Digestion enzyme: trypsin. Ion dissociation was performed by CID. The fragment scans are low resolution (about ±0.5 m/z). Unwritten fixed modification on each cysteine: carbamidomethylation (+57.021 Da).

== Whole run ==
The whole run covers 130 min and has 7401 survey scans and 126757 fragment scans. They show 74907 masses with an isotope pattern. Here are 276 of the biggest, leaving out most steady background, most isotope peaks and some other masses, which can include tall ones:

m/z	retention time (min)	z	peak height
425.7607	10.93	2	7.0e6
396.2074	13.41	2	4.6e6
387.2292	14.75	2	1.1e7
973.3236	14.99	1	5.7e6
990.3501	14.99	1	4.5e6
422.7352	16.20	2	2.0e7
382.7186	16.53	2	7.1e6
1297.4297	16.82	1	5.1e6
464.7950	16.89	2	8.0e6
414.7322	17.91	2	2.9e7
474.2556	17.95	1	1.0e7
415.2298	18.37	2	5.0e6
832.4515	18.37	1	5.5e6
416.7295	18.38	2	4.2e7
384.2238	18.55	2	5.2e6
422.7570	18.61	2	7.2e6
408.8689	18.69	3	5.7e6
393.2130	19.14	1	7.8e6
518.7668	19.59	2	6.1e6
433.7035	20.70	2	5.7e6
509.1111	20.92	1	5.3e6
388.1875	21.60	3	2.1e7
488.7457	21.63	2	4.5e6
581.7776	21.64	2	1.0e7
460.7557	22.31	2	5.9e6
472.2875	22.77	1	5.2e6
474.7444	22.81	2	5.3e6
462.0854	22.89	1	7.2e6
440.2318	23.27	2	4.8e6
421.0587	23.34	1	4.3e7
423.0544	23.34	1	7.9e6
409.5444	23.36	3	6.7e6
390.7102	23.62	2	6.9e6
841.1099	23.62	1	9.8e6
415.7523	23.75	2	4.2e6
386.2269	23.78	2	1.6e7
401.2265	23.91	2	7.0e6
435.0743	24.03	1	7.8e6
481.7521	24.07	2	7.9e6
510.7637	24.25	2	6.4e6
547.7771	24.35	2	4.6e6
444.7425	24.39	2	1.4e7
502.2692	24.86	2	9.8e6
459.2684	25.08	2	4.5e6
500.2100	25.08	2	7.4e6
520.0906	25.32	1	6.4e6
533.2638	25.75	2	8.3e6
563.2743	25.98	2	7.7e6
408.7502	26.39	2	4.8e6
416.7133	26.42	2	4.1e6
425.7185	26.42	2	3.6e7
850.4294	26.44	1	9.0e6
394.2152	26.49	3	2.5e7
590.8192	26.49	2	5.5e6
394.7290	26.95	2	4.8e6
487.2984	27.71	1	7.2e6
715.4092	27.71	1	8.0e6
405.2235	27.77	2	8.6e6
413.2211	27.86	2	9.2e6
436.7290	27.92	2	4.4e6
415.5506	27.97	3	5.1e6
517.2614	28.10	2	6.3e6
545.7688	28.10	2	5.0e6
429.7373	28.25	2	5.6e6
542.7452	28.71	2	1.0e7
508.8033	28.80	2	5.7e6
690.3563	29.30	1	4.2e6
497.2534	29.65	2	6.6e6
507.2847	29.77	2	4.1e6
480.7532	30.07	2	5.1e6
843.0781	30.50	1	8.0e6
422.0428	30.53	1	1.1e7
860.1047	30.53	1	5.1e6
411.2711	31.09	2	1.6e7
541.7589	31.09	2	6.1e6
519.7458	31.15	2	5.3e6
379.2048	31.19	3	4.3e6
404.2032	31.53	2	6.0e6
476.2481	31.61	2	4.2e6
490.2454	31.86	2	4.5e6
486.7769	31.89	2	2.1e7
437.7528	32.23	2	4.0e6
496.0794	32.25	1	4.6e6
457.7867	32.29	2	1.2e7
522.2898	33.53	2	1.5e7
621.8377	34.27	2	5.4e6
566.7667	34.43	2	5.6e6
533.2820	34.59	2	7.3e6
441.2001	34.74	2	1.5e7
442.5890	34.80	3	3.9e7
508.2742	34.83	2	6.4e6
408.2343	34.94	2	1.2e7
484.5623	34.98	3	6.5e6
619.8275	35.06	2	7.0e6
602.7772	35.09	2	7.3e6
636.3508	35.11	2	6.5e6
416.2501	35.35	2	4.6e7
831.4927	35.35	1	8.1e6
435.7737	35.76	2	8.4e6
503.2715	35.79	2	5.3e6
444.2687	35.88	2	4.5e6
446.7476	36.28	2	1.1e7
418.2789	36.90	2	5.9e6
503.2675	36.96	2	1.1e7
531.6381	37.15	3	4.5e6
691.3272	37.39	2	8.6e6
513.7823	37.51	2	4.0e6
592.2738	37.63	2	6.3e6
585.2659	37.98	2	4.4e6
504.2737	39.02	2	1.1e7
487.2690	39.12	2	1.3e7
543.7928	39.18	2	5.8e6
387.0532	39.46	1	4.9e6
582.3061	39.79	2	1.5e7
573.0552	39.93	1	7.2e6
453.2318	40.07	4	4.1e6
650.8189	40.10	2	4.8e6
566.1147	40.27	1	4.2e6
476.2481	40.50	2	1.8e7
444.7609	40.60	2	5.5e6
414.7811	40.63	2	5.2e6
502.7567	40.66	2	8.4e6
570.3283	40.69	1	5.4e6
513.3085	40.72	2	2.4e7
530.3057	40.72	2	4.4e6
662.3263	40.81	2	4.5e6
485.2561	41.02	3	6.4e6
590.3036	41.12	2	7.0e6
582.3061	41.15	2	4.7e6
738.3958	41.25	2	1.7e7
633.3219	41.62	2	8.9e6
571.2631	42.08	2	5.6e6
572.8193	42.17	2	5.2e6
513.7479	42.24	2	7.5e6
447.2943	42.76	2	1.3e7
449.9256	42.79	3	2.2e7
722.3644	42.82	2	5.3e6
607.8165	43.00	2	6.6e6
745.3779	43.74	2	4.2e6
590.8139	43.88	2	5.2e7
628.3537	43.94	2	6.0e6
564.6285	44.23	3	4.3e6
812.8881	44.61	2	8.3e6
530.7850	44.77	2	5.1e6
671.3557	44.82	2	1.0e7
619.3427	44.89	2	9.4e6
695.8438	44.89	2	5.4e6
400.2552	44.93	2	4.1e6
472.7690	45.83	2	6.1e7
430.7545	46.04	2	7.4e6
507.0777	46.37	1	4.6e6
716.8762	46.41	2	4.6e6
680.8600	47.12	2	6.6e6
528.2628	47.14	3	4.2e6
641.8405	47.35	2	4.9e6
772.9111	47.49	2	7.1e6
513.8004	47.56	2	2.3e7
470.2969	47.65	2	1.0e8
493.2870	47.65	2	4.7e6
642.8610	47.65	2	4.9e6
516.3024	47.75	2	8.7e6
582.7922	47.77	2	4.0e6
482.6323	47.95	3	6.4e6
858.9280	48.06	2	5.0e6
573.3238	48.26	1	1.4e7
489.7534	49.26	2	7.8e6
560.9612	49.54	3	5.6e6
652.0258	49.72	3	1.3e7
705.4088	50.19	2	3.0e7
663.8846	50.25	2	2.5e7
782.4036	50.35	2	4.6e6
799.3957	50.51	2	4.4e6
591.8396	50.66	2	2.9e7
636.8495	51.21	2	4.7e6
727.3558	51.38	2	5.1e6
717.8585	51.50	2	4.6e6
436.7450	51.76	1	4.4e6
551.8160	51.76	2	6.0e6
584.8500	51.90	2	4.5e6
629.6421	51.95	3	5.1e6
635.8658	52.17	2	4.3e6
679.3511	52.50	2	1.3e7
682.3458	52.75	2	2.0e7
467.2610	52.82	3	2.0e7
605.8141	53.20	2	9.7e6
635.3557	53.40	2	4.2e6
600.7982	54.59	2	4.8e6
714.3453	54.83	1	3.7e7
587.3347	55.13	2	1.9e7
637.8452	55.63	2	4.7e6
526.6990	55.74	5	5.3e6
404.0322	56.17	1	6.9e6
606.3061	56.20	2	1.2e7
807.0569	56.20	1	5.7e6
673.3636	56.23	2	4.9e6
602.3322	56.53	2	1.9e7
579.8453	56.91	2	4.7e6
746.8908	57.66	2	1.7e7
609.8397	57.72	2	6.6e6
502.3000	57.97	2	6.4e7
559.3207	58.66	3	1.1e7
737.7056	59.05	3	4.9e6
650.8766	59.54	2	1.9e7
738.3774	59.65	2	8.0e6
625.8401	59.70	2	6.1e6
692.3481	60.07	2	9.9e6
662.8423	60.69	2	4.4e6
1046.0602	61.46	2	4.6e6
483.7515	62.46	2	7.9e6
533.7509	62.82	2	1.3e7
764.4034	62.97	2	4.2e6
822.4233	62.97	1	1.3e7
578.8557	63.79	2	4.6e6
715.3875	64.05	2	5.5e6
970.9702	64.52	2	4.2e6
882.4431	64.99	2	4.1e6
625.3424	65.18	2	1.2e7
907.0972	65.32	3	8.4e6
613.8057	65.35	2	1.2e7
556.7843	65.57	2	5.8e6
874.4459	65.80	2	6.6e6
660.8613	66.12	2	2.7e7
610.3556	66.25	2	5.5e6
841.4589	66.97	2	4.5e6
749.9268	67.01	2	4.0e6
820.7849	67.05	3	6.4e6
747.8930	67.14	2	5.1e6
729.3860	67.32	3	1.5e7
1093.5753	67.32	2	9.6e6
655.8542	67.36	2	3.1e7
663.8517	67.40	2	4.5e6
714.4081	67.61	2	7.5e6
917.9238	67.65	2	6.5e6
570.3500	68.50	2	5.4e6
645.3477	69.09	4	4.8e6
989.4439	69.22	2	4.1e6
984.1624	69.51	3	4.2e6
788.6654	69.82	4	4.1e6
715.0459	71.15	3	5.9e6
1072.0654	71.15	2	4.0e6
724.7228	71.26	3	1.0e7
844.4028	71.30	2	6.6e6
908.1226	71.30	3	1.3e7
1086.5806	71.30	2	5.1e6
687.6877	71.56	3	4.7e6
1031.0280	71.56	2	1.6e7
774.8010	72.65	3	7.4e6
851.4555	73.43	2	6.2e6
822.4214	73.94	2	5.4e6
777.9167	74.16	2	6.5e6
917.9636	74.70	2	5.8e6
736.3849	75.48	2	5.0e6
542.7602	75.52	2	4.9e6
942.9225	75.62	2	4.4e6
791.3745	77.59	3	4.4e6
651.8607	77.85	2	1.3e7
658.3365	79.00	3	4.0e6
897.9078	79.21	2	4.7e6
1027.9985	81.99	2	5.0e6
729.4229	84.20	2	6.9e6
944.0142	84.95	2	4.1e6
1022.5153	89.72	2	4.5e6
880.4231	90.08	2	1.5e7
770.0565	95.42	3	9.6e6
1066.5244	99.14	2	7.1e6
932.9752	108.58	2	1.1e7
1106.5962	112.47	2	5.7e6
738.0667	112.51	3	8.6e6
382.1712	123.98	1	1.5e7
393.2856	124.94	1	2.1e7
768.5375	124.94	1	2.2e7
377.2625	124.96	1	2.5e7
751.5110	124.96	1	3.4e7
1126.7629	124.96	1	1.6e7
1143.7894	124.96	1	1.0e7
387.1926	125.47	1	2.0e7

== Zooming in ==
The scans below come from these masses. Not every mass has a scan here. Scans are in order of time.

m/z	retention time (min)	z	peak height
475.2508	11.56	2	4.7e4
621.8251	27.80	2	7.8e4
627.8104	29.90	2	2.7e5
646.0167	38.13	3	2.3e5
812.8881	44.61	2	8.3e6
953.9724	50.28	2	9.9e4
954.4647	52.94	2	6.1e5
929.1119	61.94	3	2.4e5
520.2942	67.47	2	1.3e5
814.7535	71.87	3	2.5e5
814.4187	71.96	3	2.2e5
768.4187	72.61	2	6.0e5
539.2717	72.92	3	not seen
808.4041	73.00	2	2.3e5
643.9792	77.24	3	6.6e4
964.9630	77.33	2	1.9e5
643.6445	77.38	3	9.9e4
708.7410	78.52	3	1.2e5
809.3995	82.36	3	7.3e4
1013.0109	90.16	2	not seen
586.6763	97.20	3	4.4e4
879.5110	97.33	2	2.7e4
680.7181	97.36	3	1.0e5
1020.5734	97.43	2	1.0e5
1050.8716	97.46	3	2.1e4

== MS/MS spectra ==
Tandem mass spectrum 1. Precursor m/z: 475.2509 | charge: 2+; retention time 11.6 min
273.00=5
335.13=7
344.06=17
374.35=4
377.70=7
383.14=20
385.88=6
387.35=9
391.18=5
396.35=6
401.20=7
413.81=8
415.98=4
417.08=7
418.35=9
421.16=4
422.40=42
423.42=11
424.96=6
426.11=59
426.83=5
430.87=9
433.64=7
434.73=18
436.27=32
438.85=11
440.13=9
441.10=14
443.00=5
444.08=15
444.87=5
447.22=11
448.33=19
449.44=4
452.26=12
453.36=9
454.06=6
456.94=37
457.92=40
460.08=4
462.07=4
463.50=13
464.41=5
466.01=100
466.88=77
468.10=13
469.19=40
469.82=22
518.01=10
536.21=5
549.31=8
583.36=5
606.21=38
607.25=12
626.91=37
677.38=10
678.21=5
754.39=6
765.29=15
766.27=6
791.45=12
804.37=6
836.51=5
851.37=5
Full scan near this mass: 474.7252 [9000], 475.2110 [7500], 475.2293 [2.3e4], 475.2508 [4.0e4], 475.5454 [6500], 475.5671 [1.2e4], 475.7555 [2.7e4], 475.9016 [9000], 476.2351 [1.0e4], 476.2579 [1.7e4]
Top hit: ASNAGTLTSK (confidence 0.50); alternatively ASNAGTITSK (confidence 0.50)
I/L variants: identical fragment masses.
Explained peaks for the leading candidate:
mz,ion
273.00,b3
335.13,y3
344.06,b4
383.14,b5-H2O
401.20,b5
448.33,y4
449.44,y4 isotope
466.01,p-H2O 2+
549.31,y5
606.21,y6
607.25,y6 isotope
677.38,y7
678.21,y7 isotope
791.45,y8

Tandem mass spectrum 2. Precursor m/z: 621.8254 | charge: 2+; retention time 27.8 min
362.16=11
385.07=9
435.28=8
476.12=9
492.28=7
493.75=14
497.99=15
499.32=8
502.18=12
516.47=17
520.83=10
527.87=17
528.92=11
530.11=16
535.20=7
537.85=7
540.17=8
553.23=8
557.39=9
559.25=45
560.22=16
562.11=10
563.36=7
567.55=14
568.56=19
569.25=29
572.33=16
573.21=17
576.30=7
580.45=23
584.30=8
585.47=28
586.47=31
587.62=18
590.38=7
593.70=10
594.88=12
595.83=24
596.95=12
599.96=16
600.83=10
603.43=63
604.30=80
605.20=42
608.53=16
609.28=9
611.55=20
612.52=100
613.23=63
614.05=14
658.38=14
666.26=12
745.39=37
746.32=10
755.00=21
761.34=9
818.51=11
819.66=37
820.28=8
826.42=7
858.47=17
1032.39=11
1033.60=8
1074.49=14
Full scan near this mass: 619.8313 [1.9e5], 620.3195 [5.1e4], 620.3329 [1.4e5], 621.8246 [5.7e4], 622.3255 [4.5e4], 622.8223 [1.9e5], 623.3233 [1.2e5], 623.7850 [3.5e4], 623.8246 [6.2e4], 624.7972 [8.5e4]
Top hit: PASELSVGQAQR (confidence 0.99)
Explained peaks:
mz,ion
385.07,b4
502.18,y4
537.85,y10 2+
559.25,y5
560.22,y5 isotope
585.47,b6
612.52,p-H2O 2+
658.38,y6
666.26,b7-H2O
745.39,y7
746.32,y7 isotope
858.47,y8
1074.49,y10

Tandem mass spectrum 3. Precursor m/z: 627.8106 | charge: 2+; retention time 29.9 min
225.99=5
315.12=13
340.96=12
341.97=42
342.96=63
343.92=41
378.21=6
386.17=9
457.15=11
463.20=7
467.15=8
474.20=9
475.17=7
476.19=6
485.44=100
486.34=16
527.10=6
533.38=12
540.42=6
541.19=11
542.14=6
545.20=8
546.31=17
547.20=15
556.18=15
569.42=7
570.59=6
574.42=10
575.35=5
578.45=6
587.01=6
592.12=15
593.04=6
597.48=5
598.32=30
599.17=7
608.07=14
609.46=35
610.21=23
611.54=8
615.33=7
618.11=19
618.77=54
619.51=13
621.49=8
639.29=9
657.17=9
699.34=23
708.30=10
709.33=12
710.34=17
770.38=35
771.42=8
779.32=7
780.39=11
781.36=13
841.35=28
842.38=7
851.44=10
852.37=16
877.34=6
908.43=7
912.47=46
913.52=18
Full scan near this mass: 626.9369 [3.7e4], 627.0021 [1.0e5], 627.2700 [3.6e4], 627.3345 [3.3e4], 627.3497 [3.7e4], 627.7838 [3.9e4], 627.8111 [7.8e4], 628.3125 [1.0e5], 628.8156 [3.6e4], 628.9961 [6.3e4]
Top hit: VSGVAAATGYCAK (confidence 0.99)
Explained peaks:
mz,ion
378.21,y3
485.44,b6
486.34,b6 isotope
541.19,y4
578.45,y12 2+
598.32,y5
599.17,y5 isotope
618.77,p-H2O 2+
639.29,b8-H2O
699.34,y6
770.38,y7
771.42,y7 isotope
841.35,y8
842.38,y8 isotope
877.34,b10
912.47,y9
913.52,y9 isotope

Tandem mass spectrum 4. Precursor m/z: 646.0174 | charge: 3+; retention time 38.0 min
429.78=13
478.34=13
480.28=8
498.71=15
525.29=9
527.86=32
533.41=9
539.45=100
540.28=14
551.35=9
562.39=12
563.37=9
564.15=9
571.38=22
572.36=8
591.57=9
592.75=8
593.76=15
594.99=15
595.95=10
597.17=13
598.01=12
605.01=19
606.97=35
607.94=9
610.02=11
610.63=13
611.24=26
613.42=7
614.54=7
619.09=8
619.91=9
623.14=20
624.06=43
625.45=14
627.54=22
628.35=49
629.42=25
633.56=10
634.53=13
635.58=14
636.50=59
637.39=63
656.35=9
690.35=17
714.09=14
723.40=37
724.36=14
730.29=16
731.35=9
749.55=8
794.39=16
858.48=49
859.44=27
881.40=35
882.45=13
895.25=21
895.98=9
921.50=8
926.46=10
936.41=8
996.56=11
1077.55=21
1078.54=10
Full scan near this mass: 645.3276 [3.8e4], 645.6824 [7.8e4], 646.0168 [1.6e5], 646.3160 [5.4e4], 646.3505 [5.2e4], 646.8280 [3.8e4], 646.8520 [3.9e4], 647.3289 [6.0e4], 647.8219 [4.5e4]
Top hit: KPPAGAPAPAPVSAVDAYQK isolated at M+1 (confidence 0.99)
Explained peaks:
mz,ion
429.78,b10 2+
478.34,b11 2+
527.86,b12 2+
539.45,y10 2+
571.38,b13 2+
606.97,b14 2+
614.54,y12-H2O 2+
656.35,b15 2+
690.35,b8
714.09,b16 2+
723.40,y6
724.36,y6 isotope
749.55,b17 2+
794.39,y7
858.48,b10
859.44,b10 isotope
881.40,y8
882.45,y8 isotope
895.25,b19 2+ or y19-H2O 2+
1077.55,y10
1078.54,y10 isotope

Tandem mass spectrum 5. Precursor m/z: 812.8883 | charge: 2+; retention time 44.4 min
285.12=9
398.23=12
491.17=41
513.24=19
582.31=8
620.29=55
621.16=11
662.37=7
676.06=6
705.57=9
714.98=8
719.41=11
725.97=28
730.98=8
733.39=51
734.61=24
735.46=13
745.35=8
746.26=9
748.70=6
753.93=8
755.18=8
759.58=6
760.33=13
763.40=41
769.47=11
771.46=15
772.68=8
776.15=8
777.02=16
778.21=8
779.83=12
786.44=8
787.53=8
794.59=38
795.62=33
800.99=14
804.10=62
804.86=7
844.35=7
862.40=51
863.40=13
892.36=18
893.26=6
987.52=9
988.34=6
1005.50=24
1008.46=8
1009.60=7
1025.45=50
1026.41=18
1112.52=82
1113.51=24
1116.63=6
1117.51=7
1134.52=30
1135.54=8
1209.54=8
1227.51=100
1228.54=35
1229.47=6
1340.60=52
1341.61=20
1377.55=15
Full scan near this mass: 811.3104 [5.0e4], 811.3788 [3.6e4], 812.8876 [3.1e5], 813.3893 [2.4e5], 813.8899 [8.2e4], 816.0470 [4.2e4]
Top hit: VGQLDSYEIEGGETK (confidence 0.99)
Explained peaks:
mz,ion
285.12,b3
398.23,b4
491.17,y5
513.24,b5
582.31,b6-H2O
620.29,y6
621.16,y6 isotope
725.97,y13-H2O 2+
733.39,y7
745.35,b7-H2O
746.26,b7-NH3
763.40,b7 or y14 2+
804.10,p-H2O 2+
844.35,y8-H2O
862.40,y8
863.40,y8 isotope
892.36,b8
893.26,b8 isotope
987.52,b9-H2O
988.34,b9-H2O isotope
1005.50,b9
1008.46,y9-NH3
1025.45,y9
1026.41,y9 isotope
1112.52,y10
1113.51,y10 isotope
1116.63,b10-H2O
1117.51,b10-NH3
1134.52,b10
1135.54,b10 isotope
1209.54,y11-H2O
1227.51,y11
1228.54,y11 isotope
1340.60,y12
1341.61,y12 isotope
1377.55,b13

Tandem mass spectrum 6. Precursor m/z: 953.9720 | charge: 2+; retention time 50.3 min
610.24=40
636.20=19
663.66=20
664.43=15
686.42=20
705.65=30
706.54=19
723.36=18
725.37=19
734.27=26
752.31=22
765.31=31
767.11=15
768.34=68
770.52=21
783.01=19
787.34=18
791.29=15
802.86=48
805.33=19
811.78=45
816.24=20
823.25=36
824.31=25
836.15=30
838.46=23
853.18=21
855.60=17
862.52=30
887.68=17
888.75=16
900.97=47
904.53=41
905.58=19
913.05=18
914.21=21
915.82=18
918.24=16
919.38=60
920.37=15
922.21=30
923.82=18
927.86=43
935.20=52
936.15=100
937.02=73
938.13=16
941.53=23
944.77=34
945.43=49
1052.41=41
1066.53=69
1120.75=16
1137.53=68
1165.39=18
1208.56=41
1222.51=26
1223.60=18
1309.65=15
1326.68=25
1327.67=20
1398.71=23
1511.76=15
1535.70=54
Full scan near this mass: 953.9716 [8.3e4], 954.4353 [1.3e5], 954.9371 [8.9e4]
Top hit: FTFTTTAANGATITSSSTK (confidence 0.99)
Explained peaks:
mz,ion
610.24,y6
723.36,y7
752.31,b7-H2O
770.52,b7
823.25,b8-H2O
944.77,p-H2O 2+
1066.53,y11
1137.53,y12
1208.56,y13
1309.65,y14
1398.71,b14
1511.76,y16

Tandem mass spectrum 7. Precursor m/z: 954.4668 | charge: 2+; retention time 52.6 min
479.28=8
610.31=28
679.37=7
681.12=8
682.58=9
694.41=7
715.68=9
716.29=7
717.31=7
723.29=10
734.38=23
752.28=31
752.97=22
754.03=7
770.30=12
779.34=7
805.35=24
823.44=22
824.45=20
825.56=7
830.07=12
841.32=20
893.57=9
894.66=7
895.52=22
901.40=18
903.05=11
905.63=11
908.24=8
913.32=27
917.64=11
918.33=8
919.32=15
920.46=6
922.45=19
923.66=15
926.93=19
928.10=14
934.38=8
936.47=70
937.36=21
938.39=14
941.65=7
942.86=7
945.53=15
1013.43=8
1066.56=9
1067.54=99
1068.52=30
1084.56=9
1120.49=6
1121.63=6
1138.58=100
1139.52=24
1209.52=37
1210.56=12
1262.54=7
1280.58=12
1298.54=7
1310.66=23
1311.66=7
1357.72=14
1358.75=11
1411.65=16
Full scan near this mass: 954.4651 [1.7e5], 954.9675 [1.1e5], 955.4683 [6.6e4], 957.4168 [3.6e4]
Compared with scan 6, this peptide measures about 0.99 Da heavier. Shared peaks include scan 6's b7, y6 and y7.
Top hit: FTFTTTAAN(deam)GATITSSSTK (confidence 0.95)
Explained peaks:
mz,ion
479.28,b4-H2O
610.31,y6
723.29,y7
752.28,b7-H2O
770.30,b7
823.44,b8-H2O
824.45,y8
825.56,y8 isotope
841.32,b8
895.52,y9
945.53,p-H2O 2+
1013.43,b10
1066.56,b11-H2O
1067.54,y11
1068.52,y11 isotope
1084.56,b11
1120.49,y12-H2O
1121.63,y12-NH3
1138.58,y12
1139.52,y12 isotope
1209.52,y13
1210.56,y13 isotope
1280.58,b13-H2O
1298.54,b13
1310.66,y14
1311.66,y14 isotope
1411.65,y15

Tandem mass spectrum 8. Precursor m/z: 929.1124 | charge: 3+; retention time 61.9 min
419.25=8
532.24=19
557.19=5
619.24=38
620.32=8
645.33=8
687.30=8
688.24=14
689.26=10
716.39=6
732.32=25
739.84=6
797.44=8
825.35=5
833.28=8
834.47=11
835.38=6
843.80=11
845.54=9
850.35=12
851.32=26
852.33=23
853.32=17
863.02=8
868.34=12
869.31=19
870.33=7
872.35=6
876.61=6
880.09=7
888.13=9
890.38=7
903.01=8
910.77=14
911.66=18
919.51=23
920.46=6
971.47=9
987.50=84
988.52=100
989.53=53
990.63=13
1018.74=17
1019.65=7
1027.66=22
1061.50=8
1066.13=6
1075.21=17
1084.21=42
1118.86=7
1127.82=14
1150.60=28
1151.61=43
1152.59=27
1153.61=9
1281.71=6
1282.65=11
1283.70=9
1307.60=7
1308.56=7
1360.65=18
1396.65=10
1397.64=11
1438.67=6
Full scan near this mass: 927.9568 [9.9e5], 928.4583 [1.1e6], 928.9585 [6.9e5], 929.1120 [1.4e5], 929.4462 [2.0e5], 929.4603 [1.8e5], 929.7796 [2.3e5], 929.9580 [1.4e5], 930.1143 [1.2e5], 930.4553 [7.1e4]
Top hit: VASTHPLAVTNCNIDMESLISDQNR (confidence 0.90)
Explained peaks:
mz,ion
532.24,y4
619.24,y5
620.32,y5 isotope
732.32,y6
739.84,b14 2+
797.44,b15 2+
845.54,y7
863.02,b16 2+
876.61,b9
1018.74,b19-H2O 2+
1027.66,b19 2+
1061.50,y9
1075.21,b20-H2O 2+
1084.21,b20 2+
1127.82,b21 2+
1307.60,y11
1308.56,y11 isotope

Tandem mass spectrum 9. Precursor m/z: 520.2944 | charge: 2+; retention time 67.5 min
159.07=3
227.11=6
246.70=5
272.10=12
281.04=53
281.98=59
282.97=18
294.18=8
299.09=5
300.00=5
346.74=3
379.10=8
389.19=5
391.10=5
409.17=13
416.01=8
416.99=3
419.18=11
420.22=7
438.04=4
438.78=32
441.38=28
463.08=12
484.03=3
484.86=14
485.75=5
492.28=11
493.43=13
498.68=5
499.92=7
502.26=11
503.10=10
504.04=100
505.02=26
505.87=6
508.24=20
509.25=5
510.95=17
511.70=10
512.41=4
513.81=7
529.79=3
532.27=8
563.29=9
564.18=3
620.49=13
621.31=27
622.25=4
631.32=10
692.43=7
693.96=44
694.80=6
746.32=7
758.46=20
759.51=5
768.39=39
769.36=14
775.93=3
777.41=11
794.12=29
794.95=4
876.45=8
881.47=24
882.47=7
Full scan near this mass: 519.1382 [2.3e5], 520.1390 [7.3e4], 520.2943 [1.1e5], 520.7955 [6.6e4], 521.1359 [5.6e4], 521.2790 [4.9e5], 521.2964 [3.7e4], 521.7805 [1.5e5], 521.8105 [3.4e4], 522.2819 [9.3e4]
Top hit: SALFIVDFK (confidence 0.99)
Explained peaks:
mz,ion
159.07,b2
272.10,b3
294.18,y2
409.17,y3
419.18,b4
441.38,y7 2+
508.24,y4
509.25,y4 isotope
532.27,b5
621.31,y5
622.25,y5 isotope
631.32,b6
746.32,b7
768.39,y6
769.36,y6 isotope
881.47,y7
882.47,y7 isotope

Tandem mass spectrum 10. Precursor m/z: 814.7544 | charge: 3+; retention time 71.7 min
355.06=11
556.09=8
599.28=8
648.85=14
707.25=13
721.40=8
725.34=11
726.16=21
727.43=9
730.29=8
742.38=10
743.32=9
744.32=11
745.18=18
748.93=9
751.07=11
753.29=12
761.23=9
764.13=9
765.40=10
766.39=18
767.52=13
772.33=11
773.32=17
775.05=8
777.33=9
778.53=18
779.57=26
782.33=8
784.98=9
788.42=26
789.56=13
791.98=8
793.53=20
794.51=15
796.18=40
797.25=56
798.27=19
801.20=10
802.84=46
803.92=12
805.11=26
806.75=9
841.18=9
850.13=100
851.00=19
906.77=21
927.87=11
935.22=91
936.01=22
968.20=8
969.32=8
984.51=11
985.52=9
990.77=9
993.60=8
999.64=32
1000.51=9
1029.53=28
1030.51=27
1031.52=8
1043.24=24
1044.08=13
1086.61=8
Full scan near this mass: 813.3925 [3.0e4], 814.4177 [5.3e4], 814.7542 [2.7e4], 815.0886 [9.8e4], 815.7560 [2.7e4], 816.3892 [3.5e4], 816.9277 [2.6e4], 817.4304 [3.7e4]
Top hit: AGGGNSEGIAPFLQLPHFTEATVK isolated at M+1 (confidence 0.90)
Explained peaks:
mz,ion
556.09,b7-NH3
725.34,b9-H2O
797.25,b10-NH3
798.27,b10-NH3 isotope
850.13,y15 2+
906.77,y16 2+
935.22,y17 2+
999.64,y18 2+
1029.53,y9
1043.24,y19 2+

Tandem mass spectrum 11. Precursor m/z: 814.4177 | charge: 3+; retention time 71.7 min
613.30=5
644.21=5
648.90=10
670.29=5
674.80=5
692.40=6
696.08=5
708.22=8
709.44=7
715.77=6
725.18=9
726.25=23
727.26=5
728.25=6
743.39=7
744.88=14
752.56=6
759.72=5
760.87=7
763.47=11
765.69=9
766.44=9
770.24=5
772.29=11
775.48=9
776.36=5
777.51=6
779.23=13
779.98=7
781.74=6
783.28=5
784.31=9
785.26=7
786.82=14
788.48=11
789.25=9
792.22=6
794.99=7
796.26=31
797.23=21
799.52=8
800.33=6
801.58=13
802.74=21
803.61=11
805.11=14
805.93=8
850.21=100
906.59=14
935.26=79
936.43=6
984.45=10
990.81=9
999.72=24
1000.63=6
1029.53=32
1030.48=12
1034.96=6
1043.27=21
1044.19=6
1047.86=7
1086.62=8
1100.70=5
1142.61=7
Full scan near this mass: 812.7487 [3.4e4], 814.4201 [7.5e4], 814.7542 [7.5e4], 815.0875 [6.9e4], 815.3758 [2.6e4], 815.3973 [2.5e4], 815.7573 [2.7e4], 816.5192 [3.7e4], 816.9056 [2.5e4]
Top hit: AGGGNSEGIAPFLQLPHFTEATVK (confidence 0.90)
Explained peaks:
mz,ion
692.40,y12 2+
726.25,b9-NH3
727.26,b9-NH3 isotope
743.39,b9
796.26,b10-H2O
850.21,y15 2+
906.59,y16 2+
935.26,y17 2+
999.72,y18 2+
1029.53,y9
1030.48,y9 isotope
1043.27,y19 2+
1142.61,y10

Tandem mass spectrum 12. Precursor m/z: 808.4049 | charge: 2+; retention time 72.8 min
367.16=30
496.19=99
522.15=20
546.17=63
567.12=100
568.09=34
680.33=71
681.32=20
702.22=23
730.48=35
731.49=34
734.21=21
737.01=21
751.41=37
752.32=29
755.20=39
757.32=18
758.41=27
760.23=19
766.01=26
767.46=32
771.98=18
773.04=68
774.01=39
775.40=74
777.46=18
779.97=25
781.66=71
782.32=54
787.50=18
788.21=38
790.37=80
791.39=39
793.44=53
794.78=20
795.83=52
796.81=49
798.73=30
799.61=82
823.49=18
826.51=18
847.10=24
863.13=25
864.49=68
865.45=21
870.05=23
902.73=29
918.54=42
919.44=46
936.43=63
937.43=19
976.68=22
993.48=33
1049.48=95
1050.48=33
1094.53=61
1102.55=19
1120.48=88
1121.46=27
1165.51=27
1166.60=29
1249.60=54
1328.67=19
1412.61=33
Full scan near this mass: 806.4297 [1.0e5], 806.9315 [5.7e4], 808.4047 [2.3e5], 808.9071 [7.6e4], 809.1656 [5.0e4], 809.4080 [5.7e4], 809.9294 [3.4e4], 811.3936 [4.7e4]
Top hit: GVMYATEALLAEYGK (confidence 0.99)
Explained peaks:
mz,ion
367.16,y3
496.19,y4
522.15,b5
567.12,y5
568.09,y5 isotope
680.33,y6
681.32,y6 isotope
730.48,y13 2+
734.21,b7-H2O
752.32,b7
779.97,y14 2+
793.44,y7
799.61,p-H2O 2+
864.49,y8
865.45,y8 isotope
936.43,b9
937.43,b9 isotope
993.48,y9
1049.48,b10
1050.48,b10 isotope
1094.53,y10
1102.55,b11-H2O
1120.48,b11
1121.46,b11 isotope
1165.51,y11
1249.60,b12
1328.67,y12
1412.61,b13

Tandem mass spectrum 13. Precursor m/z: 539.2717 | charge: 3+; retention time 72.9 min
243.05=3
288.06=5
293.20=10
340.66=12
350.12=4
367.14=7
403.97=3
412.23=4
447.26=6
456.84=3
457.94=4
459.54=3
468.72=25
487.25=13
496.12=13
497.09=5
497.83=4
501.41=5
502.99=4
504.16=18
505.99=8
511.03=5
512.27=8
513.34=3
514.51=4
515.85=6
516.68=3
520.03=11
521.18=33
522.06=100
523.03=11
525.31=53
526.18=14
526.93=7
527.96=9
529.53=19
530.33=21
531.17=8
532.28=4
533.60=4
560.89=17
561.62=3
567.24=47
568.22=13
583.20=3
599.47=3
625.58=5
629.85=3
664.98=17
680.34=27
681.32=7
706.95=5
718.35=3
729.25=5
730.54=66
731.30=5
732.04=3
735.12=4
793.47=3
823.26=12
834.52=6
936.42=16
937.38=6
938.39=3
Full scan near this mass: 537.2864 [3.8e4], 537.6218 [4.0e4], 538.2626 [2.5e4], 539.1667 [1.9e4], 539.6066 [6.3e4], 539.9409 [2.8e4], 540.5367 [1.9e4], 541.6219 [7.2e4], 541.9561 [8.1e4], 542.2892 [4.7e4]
The same neutral mass as scan 12, at another charge and at about the same time. The peaks in common include scan 12's b5, b9, y3, y4, y5, y6, y7 and y13 2+.
Top hit: GVMYATEALLAEYGK (confidence 0.99)
Explained peaks:
mz,ion
288.06,b3
340.66,y6 2+
350.12,y3-NH3
367.14,y3
468.72,b9 2+
496.12,y4
497.09,y4 isotope
504.16,b5-H2O
522.06,b5
523.03,b5 isotope
525.31,b10 2+
560.89,b11 2+
567.24,y5
568.22,y5 isotope
583.20,y11 2+
664.98,y12 2+
680.34,y6
681.32,y6 isotope
730.54,y13 2+
793.47,y7
823.26,b8
936.42,b9
937.38,b9 isotope

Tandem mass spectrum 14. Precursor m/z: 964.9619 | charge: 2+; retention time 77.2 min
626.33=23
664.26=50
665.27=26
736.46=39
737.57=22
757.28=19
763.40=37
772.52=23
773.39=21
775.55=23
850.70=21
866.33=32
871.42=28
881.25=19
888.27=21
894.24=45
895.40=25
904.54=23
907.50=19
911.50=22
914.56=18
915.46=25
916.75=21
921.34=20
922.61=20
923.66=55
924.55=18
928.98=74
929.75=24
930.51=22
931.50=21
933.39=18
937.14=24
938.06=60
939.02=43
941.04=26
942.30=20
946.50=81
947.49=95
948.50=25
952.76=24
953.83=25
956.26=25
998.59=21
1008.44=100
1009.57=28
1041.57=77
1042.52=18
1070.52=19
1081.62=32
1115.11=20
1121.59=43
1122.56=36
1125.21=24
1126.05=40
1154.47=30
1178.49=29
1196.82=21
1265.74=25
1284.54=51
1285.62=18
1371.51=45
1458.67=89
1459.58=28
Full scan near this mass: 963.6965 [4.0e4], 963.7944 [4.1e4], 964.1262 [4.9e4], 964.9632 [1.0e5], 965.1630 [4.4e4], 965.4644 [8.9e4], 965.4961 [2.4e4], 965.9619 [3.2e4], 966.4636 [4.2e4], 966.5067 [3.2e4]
Top hit: IGSNVSSYINMVCDTLR (confidence 0.99)
Explained peaks:
mz,ion
664.26,y5
665.27,y5 isotope
763.40,y6
894.24,y7
895.40,y7 isotope
921.34,b9
1008.44,y8
1009.57,y8 isotope
1121.59,y9
1122.56,y9 isotope
1265.74,b12
1284.54,y10
1285.62,y10 isotope
1371.51,y11
1458.67,y12
1459.58,y12 isotope

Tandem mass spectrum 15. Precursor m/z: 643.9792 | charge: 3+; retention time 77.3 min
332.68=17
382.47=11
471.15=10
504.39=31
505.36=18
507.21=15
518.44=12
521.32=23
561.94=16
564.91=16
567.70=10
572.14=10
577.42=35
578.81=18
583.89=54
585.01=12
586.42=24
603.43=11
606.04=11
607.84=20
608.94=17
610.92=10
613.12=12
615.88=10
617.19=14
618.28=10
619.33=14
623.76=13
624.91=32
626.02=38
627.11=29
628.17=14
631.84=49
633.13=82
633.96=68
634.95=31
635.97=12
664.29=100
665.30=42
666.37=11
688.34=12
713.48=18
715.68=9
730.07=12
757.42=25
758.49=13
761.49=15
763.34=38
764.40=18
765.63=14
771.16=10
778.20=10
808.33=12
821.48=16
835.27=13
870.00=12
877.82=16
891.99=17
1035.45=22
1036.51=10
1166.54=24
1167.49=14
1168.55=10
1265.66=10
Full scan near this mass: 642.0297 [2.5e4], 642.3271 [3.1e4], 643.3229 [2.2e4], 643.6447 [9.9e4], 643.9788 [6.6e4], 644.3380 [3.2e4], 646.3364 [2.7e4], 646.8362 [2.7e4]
Top hit: IGSNVSSYINMVCDTLR isolated at M+1 (confidence 0.90)
Explained peaks:
mz,ion
332.68,y5 2+
471.15,b5
504.39,y4
518.44,b10 2+
583.89,b11 2+
633.13,b12 2+
664.29,y5
665.30,y5 isotope
713.48,b13 2+
730.07,y12 2+
763.34,y6
764.40,y6 isotope
808.33,b8
821.48,b15 2+
877.82,b16 2+
1035.45,b10
1036.51,b10 isotope
1166.54,b11
1167.49,b11 isotope
1265.66,b12

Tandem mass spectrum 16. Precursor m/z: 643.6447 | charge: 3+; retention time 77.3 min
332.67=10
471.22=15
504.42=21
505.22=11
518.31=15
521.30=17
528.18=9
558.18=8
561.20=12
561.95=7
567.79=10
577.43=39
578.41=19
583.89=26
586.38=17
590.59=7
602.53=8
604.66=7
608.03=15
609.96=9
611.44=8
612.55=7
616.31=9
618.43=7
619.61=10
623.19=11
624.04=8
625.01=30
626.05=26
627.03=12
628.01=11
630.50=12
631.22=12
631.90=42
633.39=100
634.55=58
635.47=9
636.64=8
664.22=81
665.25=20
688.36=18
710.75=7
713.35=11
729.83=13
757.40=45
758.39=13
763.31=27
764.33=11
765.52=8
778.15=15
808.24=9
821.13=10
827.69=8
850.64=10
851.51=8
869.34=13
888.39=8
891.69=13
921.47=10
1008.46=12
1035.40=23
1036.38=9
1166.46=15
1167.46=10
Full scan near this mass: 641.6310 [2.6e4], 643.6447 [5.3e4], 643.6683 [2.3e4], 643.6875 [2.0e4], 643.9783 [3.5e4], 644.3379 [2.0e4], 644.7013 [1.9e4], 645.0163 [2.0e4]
Same neutral mass as scan 14, at another charge and at about the same time. Shared peaks include that scan's b9, y5, y6 and y8.
Top hit: IGSNVSSYINMVCDTLR (confidence 0.99)
Explained peaks:
mz,ion
332.67,y5 2+
471.22,b5
518.31,b10 2+
558.18,b6
561.20,y9 2+
583.89,b11 2+
633.39,b12 2+
664.22,y5
665.25,y5 isotope
713.35,b13 2+
729.83,y12 2+
763.31,y6
764.33,y6 isotope
808.24,b8
921.47,b9
1008.46,y8
1035.40,b10
1036.38,b10 isotope
1166.46,b11
1167.46,b11 isotope

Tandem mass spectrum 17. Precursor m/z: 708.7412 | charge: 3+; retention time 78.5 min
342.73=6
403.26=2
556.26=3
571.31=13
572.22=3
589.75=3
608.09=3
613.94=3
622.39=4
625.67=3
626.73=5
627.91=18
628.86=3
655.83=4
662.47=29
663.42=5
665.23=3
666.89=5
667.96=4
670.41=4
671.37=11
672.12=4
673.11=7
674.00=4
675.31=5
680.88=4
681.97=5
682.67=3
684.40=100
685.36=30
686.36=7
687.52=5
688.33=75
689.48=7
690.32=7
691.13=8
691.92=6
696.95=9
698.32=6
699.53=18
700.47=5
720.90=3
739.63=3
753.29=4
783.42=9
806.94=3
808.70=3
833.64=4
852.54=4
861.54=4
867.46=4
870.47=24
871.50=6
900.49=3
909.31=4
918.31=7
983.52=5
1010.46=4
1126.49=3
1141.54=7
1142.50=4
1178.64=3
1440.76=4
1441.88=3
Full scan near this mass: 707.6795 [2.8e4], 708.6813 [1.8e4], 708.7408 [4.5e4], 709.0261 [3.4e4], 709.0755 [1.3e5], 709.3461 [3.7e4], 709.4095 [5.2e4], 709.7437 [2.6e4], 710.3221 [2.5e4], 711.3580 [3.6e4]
Top hit: GDVSVLKPTLMISVPAILDR (confidence 0.99)
Explained peaks:
mz,ion
342.73,y6 2+
403.26,y3
571.31,b6 or b11 2+
627.91,b12 2+
662.47,b13-H2O 2+
671.37,b13 2+ or a7
684.40,y6
685.36,y6 isotope
699.53,b7
700.47,b7 isotope
720.90,b14 2+
783.42,y7
861.54,b17 2+
870.47,y8
871.50,y8 isotope
983.52,y9
1141.54,b11
1142.50,b11 isotope
1440.76,b14
1441.88,b14 isotope

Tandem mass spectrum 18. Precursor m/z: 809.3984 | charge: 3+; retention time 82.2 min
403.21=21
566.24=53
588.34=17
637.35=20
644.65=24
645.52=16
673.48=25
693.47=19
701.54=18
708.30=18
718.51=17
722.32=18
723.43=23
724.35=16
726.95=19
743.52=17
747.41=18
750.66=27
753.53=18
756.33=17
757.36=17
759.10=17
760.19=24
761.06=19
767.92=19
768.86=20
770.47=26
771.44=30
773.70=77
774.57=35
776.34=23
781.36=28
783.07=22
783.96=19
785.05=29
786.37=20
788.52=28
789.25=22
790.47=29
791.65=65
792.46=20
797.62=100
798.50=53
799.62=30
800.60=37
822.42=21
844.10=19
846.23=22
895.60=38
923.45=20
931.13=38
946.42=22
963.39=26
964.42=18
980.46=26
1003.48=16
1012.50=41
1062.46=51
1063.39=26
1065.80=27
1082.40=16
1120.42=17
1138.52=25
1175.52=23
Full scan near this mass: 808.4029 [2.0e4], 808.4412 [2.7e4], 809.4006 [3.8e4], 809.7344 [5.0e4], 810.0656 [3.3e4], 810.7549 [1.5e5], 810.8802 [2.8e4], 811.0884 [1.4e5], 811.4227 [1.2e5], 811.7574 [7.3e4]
Top hit: YDDNDVVAAVILGTGTNAAYVER (confidence 0.99)
Explained peaks:
mz,ion
403.21,y3
566.24,y4
588.34,b11 2+
637.35,y5
673.48,b13 2+
708.30,y6
722.32,b6
743.52,b15-H2O 2+
767.92,y15 2+
822.42,y7
895.60,b18 2+
923.45,y8
931.13,b19 2+
963.39,b9
964.42,b9 isotope
980.46,y9
1003.48,b20-H2O 2+
1012.50,b20 2+
1062.46,b10
1063.39,b10 isotope
1138.52,y11
1175.52,b11

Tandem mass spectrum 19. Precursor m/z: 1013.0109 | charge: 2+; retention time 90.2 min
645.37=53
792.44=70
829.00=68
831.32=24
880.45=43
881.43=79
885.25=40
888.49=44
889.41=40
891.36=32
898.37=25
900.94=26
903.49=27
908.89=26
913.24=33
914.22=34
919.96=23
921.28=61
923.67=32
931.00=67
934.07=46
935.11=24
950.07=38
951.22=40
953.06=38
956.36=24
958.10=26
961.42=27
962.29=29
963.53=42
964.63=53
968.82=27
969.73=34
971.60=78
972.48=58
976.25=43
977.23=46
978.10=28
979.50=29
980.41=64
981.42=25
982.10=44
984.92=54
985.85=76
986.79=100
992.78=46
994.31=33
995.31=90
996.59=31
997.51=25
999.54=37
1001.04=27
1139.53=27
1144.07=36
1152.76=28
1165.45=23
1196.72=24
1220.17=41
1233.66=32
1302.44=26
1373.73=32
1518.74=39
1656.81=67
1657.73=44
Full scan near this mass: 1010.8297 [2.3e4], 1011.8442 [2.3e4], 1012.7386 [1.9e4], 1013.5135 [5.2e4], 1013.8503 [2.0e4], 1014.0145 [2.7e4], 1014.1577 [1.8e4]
Top hit: TGPLPADSFTFVFPIMER (confidence 0.99)
Explained peaks:
mz,ion
645.37,y5
792.44,y6
829.00,y14 2+
891.36,y7
934.07,y16 2+
1139.53,y9
1233.66,b12
1373.73,y11
1656.81,y14
1657.73,y14 isotope

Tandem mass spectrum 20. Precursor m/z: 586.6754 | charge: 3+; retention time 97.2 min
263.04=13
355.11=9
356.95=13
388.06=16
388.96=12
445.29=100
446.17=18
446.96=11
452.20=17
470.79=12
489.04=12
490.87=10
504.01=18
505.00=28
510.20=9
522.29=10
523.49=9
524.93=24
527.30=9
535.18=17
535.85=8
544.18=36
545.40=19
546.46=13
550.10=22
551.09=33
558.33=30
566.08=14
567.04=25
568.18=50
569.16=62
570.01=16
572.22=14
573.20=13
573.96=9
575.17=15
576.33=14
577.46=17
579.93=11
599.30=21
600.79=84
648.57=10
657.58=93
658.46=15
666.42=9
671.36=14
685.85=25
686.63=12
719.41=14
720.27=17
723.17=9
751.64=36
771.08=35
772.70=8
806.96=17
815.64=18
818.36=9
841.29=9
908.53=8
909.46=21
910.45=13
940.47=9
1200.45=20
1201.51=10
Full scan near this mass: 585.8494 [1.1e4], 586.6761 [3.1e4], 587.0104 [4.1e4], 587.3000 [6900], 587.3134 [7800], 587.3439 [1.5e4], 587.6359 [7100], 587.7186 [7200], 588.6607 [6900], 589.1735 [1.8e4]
Top hit: GAQGLTAIEVFLLGAVAK (confidence 0.70); alternatively GAQGLTALEVFLLGAVAK (confidence 0.25)
I/L variants: identical fragment masses.
Explained peaks for the leading candidate:
mz,ion
388.06,y4
445.29,y5
446.17,y5 isotope
470.79,b10 2+
510.20,b6-H2O
544.18,b11 2+
558.33,y6
599.30,b7
600.79,b12 2+
648.57,b13-H2O 2+
657.58,b13 2+
666.42,y13 2+
671.36,y7
685.85,b14 2+
723.17,y14 2+
751.64,y15 2+
771.08,b16 2+
815.64,y16 2+
818.36,y8
841.29,b9
940.47,b10
1200.45,b12
1201.51,b12 isotope

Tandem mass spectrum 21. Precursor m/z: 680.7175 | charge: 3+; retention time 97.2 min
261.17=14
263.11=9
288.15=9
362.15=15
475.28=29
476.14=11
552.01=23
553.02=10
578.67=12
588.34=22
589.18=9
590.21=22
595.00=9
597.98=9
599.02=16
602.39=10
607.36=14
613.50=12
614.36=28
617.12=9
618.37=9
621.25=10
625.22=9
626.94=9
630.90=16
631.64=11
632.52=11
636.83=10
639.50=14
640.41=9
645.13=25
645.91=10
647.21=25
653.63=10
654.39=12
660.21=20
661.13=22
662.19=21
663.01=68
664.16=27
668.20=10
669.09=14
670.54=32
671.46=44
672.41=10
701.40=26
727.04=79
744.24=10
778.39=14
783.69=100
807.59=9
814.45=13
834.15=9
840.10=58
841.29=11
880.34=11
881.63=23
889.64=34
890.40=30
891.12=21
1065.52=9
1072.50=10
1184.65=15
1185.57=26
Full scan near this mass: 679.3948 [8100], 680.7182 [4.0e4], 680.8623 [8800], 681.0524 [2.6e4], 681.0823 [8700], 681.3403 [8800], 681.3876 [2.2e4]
Top hit: YVYQPIEGLYLLLITNK (confidence 0.90)
Explained peaks:
mz,ion
261.17,y2
263.11,b2
362.15,y3
475.28,y4
476.14,y4 isotope
588.34,y5
589.18,y5 isotope
670.54,b11 2+
701.40,y6
727.04,b12 2+
744.24,y13 2+
783.69,b13 2+
814.45,y7
840.10,b14 2+
889.64,y15 2+

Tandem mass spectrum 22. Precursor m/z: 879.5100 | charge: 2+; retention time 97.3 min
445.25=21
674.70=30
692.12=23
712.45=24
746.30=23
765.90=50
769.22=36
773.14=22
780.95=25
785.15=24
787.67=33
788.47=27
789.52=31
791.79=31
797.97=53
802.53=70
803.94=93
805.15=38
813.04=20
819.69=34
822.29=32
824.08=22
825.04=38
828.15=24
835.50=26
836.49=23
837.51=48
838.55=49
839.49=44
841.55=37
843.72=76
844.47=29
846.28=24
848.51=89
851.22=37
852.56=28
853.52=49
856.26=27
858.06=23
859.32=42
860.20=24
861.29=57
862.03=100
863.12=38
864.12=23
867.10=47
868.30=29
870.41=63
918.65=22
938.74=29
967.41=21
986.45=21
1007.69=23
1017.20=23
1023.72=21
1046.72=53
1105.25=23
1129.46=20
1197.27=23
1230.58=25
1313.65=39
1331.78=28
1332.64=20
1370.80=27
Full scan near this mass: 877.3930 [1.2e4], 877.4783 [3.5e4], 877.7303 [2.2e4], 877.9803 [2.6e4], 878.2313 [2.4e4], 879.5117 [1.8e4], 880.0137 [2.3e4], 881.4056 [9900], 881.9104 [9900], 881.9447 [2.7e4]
Top hit: GAQGLTAIEVFLLGAVAK (confidence 0.65); alternatively GAQGLTALEVFLLGAVAK (confidence 0.25)
I/L variants: identical fragment masses.
Explained peaks for the leading candidate:
mz,ion
445.25,y5
712.45,b8
841.55,b9
851.22,y17 2+
870.41,p-H2O 2+
1046.72,y10
1230.58,y12
1313.65,b13
1331.78,y13
1332.64,y13 isotope
1370.80,b14

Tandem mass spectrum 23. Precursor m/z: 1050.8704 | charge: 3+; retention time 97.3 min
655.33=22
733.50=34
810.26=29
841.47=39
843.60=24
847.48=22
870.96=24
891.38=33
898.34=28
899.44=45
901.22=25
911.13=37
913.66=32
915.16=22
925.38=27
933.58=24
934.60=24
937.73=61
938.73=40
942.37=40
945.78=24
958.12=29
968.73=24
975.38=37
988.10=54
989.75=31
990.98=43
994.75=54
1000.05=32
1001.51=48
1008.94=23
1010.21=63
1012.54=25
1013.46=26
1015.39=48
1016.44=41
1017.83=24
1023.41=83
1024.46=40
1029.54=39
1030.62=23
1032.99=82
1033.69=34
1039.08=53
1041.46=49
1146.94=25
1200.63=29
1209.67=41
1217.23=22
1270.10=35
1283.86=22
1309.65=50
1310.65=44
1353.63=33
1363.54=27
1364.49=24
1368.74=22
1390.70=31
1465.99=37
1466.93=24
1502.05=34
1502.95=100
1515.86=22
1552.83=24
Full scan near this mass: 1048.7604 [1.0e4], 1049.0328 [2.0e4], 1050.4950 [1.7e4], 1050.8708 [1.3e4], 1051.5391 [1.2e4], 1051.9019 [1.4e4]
Top hit: AVAESGGVQVLLDLISSSNPDTSVQAAM(ox)FVK isolated at M+1 (confidence 0.70)
Explained peaks:
mz,ion
655.33,y12 2+
733.50,b15 2+
810.26,y7
898.34,b10
899.44,y17 2+
1013.46,y19 2+
1270.10,b26 2+
1309.65,y12
1310.65,y12 isotope
1390.70,y27 2+
1465.99,b15
1466.93,b15 isotope
1552.83,b16

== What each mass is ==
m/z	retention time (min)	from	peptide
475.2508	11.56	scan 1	ASNAGTLTSK (I or L uncertain)
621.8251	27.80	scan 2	PASELSVGQAQR
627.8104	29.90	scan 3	VSGVAAATGYCAK
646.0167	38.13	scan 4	KPPAGAPAPAPVSAVDAYQK isolated at M+1
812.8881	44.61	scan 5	VGQLDSYEIEGGETK
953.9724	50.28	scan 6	FTFTTTAANGATITSSSTK
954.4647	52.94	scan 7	FTFTTTAAN(deam)GATITSSSTK
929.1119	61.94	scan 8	VASTHPLAVTNCNIDMESLISDQNR
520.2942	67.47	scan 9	SALFIVDFK
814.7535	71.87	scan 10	AGGGNSEGIAPFLQLPHFTEATVK isolated at M+1
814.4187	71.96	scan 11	AGGGNSEGIAPFLQLPHFTEATVK
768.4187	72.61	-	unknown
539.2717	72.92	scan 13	GVMYATEALLAEYGK
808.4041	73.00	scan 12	GVMYATEALLAEYGK
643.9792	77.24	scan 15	IGSNVSSYINMVCDTLR isolated at M+1
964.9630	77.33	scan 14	IGSNVSSYINMVCDTLR
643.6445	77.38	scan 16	IGSNVSSYINMVCDTLR
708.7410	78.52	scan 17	GDVSVLKPTLMISVPAILDR
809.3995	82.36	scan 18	YDDNDVVAAVILGTGTNAAYVER
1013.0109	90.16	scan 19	TGPLPADSFTFVFPIMER
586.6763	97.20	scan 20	GAQGLTAIEVFLLGAVAK (I or L uncertain)
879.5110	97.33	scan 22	GAQGLTAIEVFLLGAVAK (I or L uncertain)
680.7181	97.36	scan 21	YVYQPIEGLYLLLITNK
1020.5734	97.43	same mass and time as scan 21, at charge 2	YVYQPIEGLYLLLITNK
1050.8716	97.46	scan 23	AVAESGGVQVLLDLISSSNPDTSVQAAM(ox)FVK isolated at M+1 (uncertain)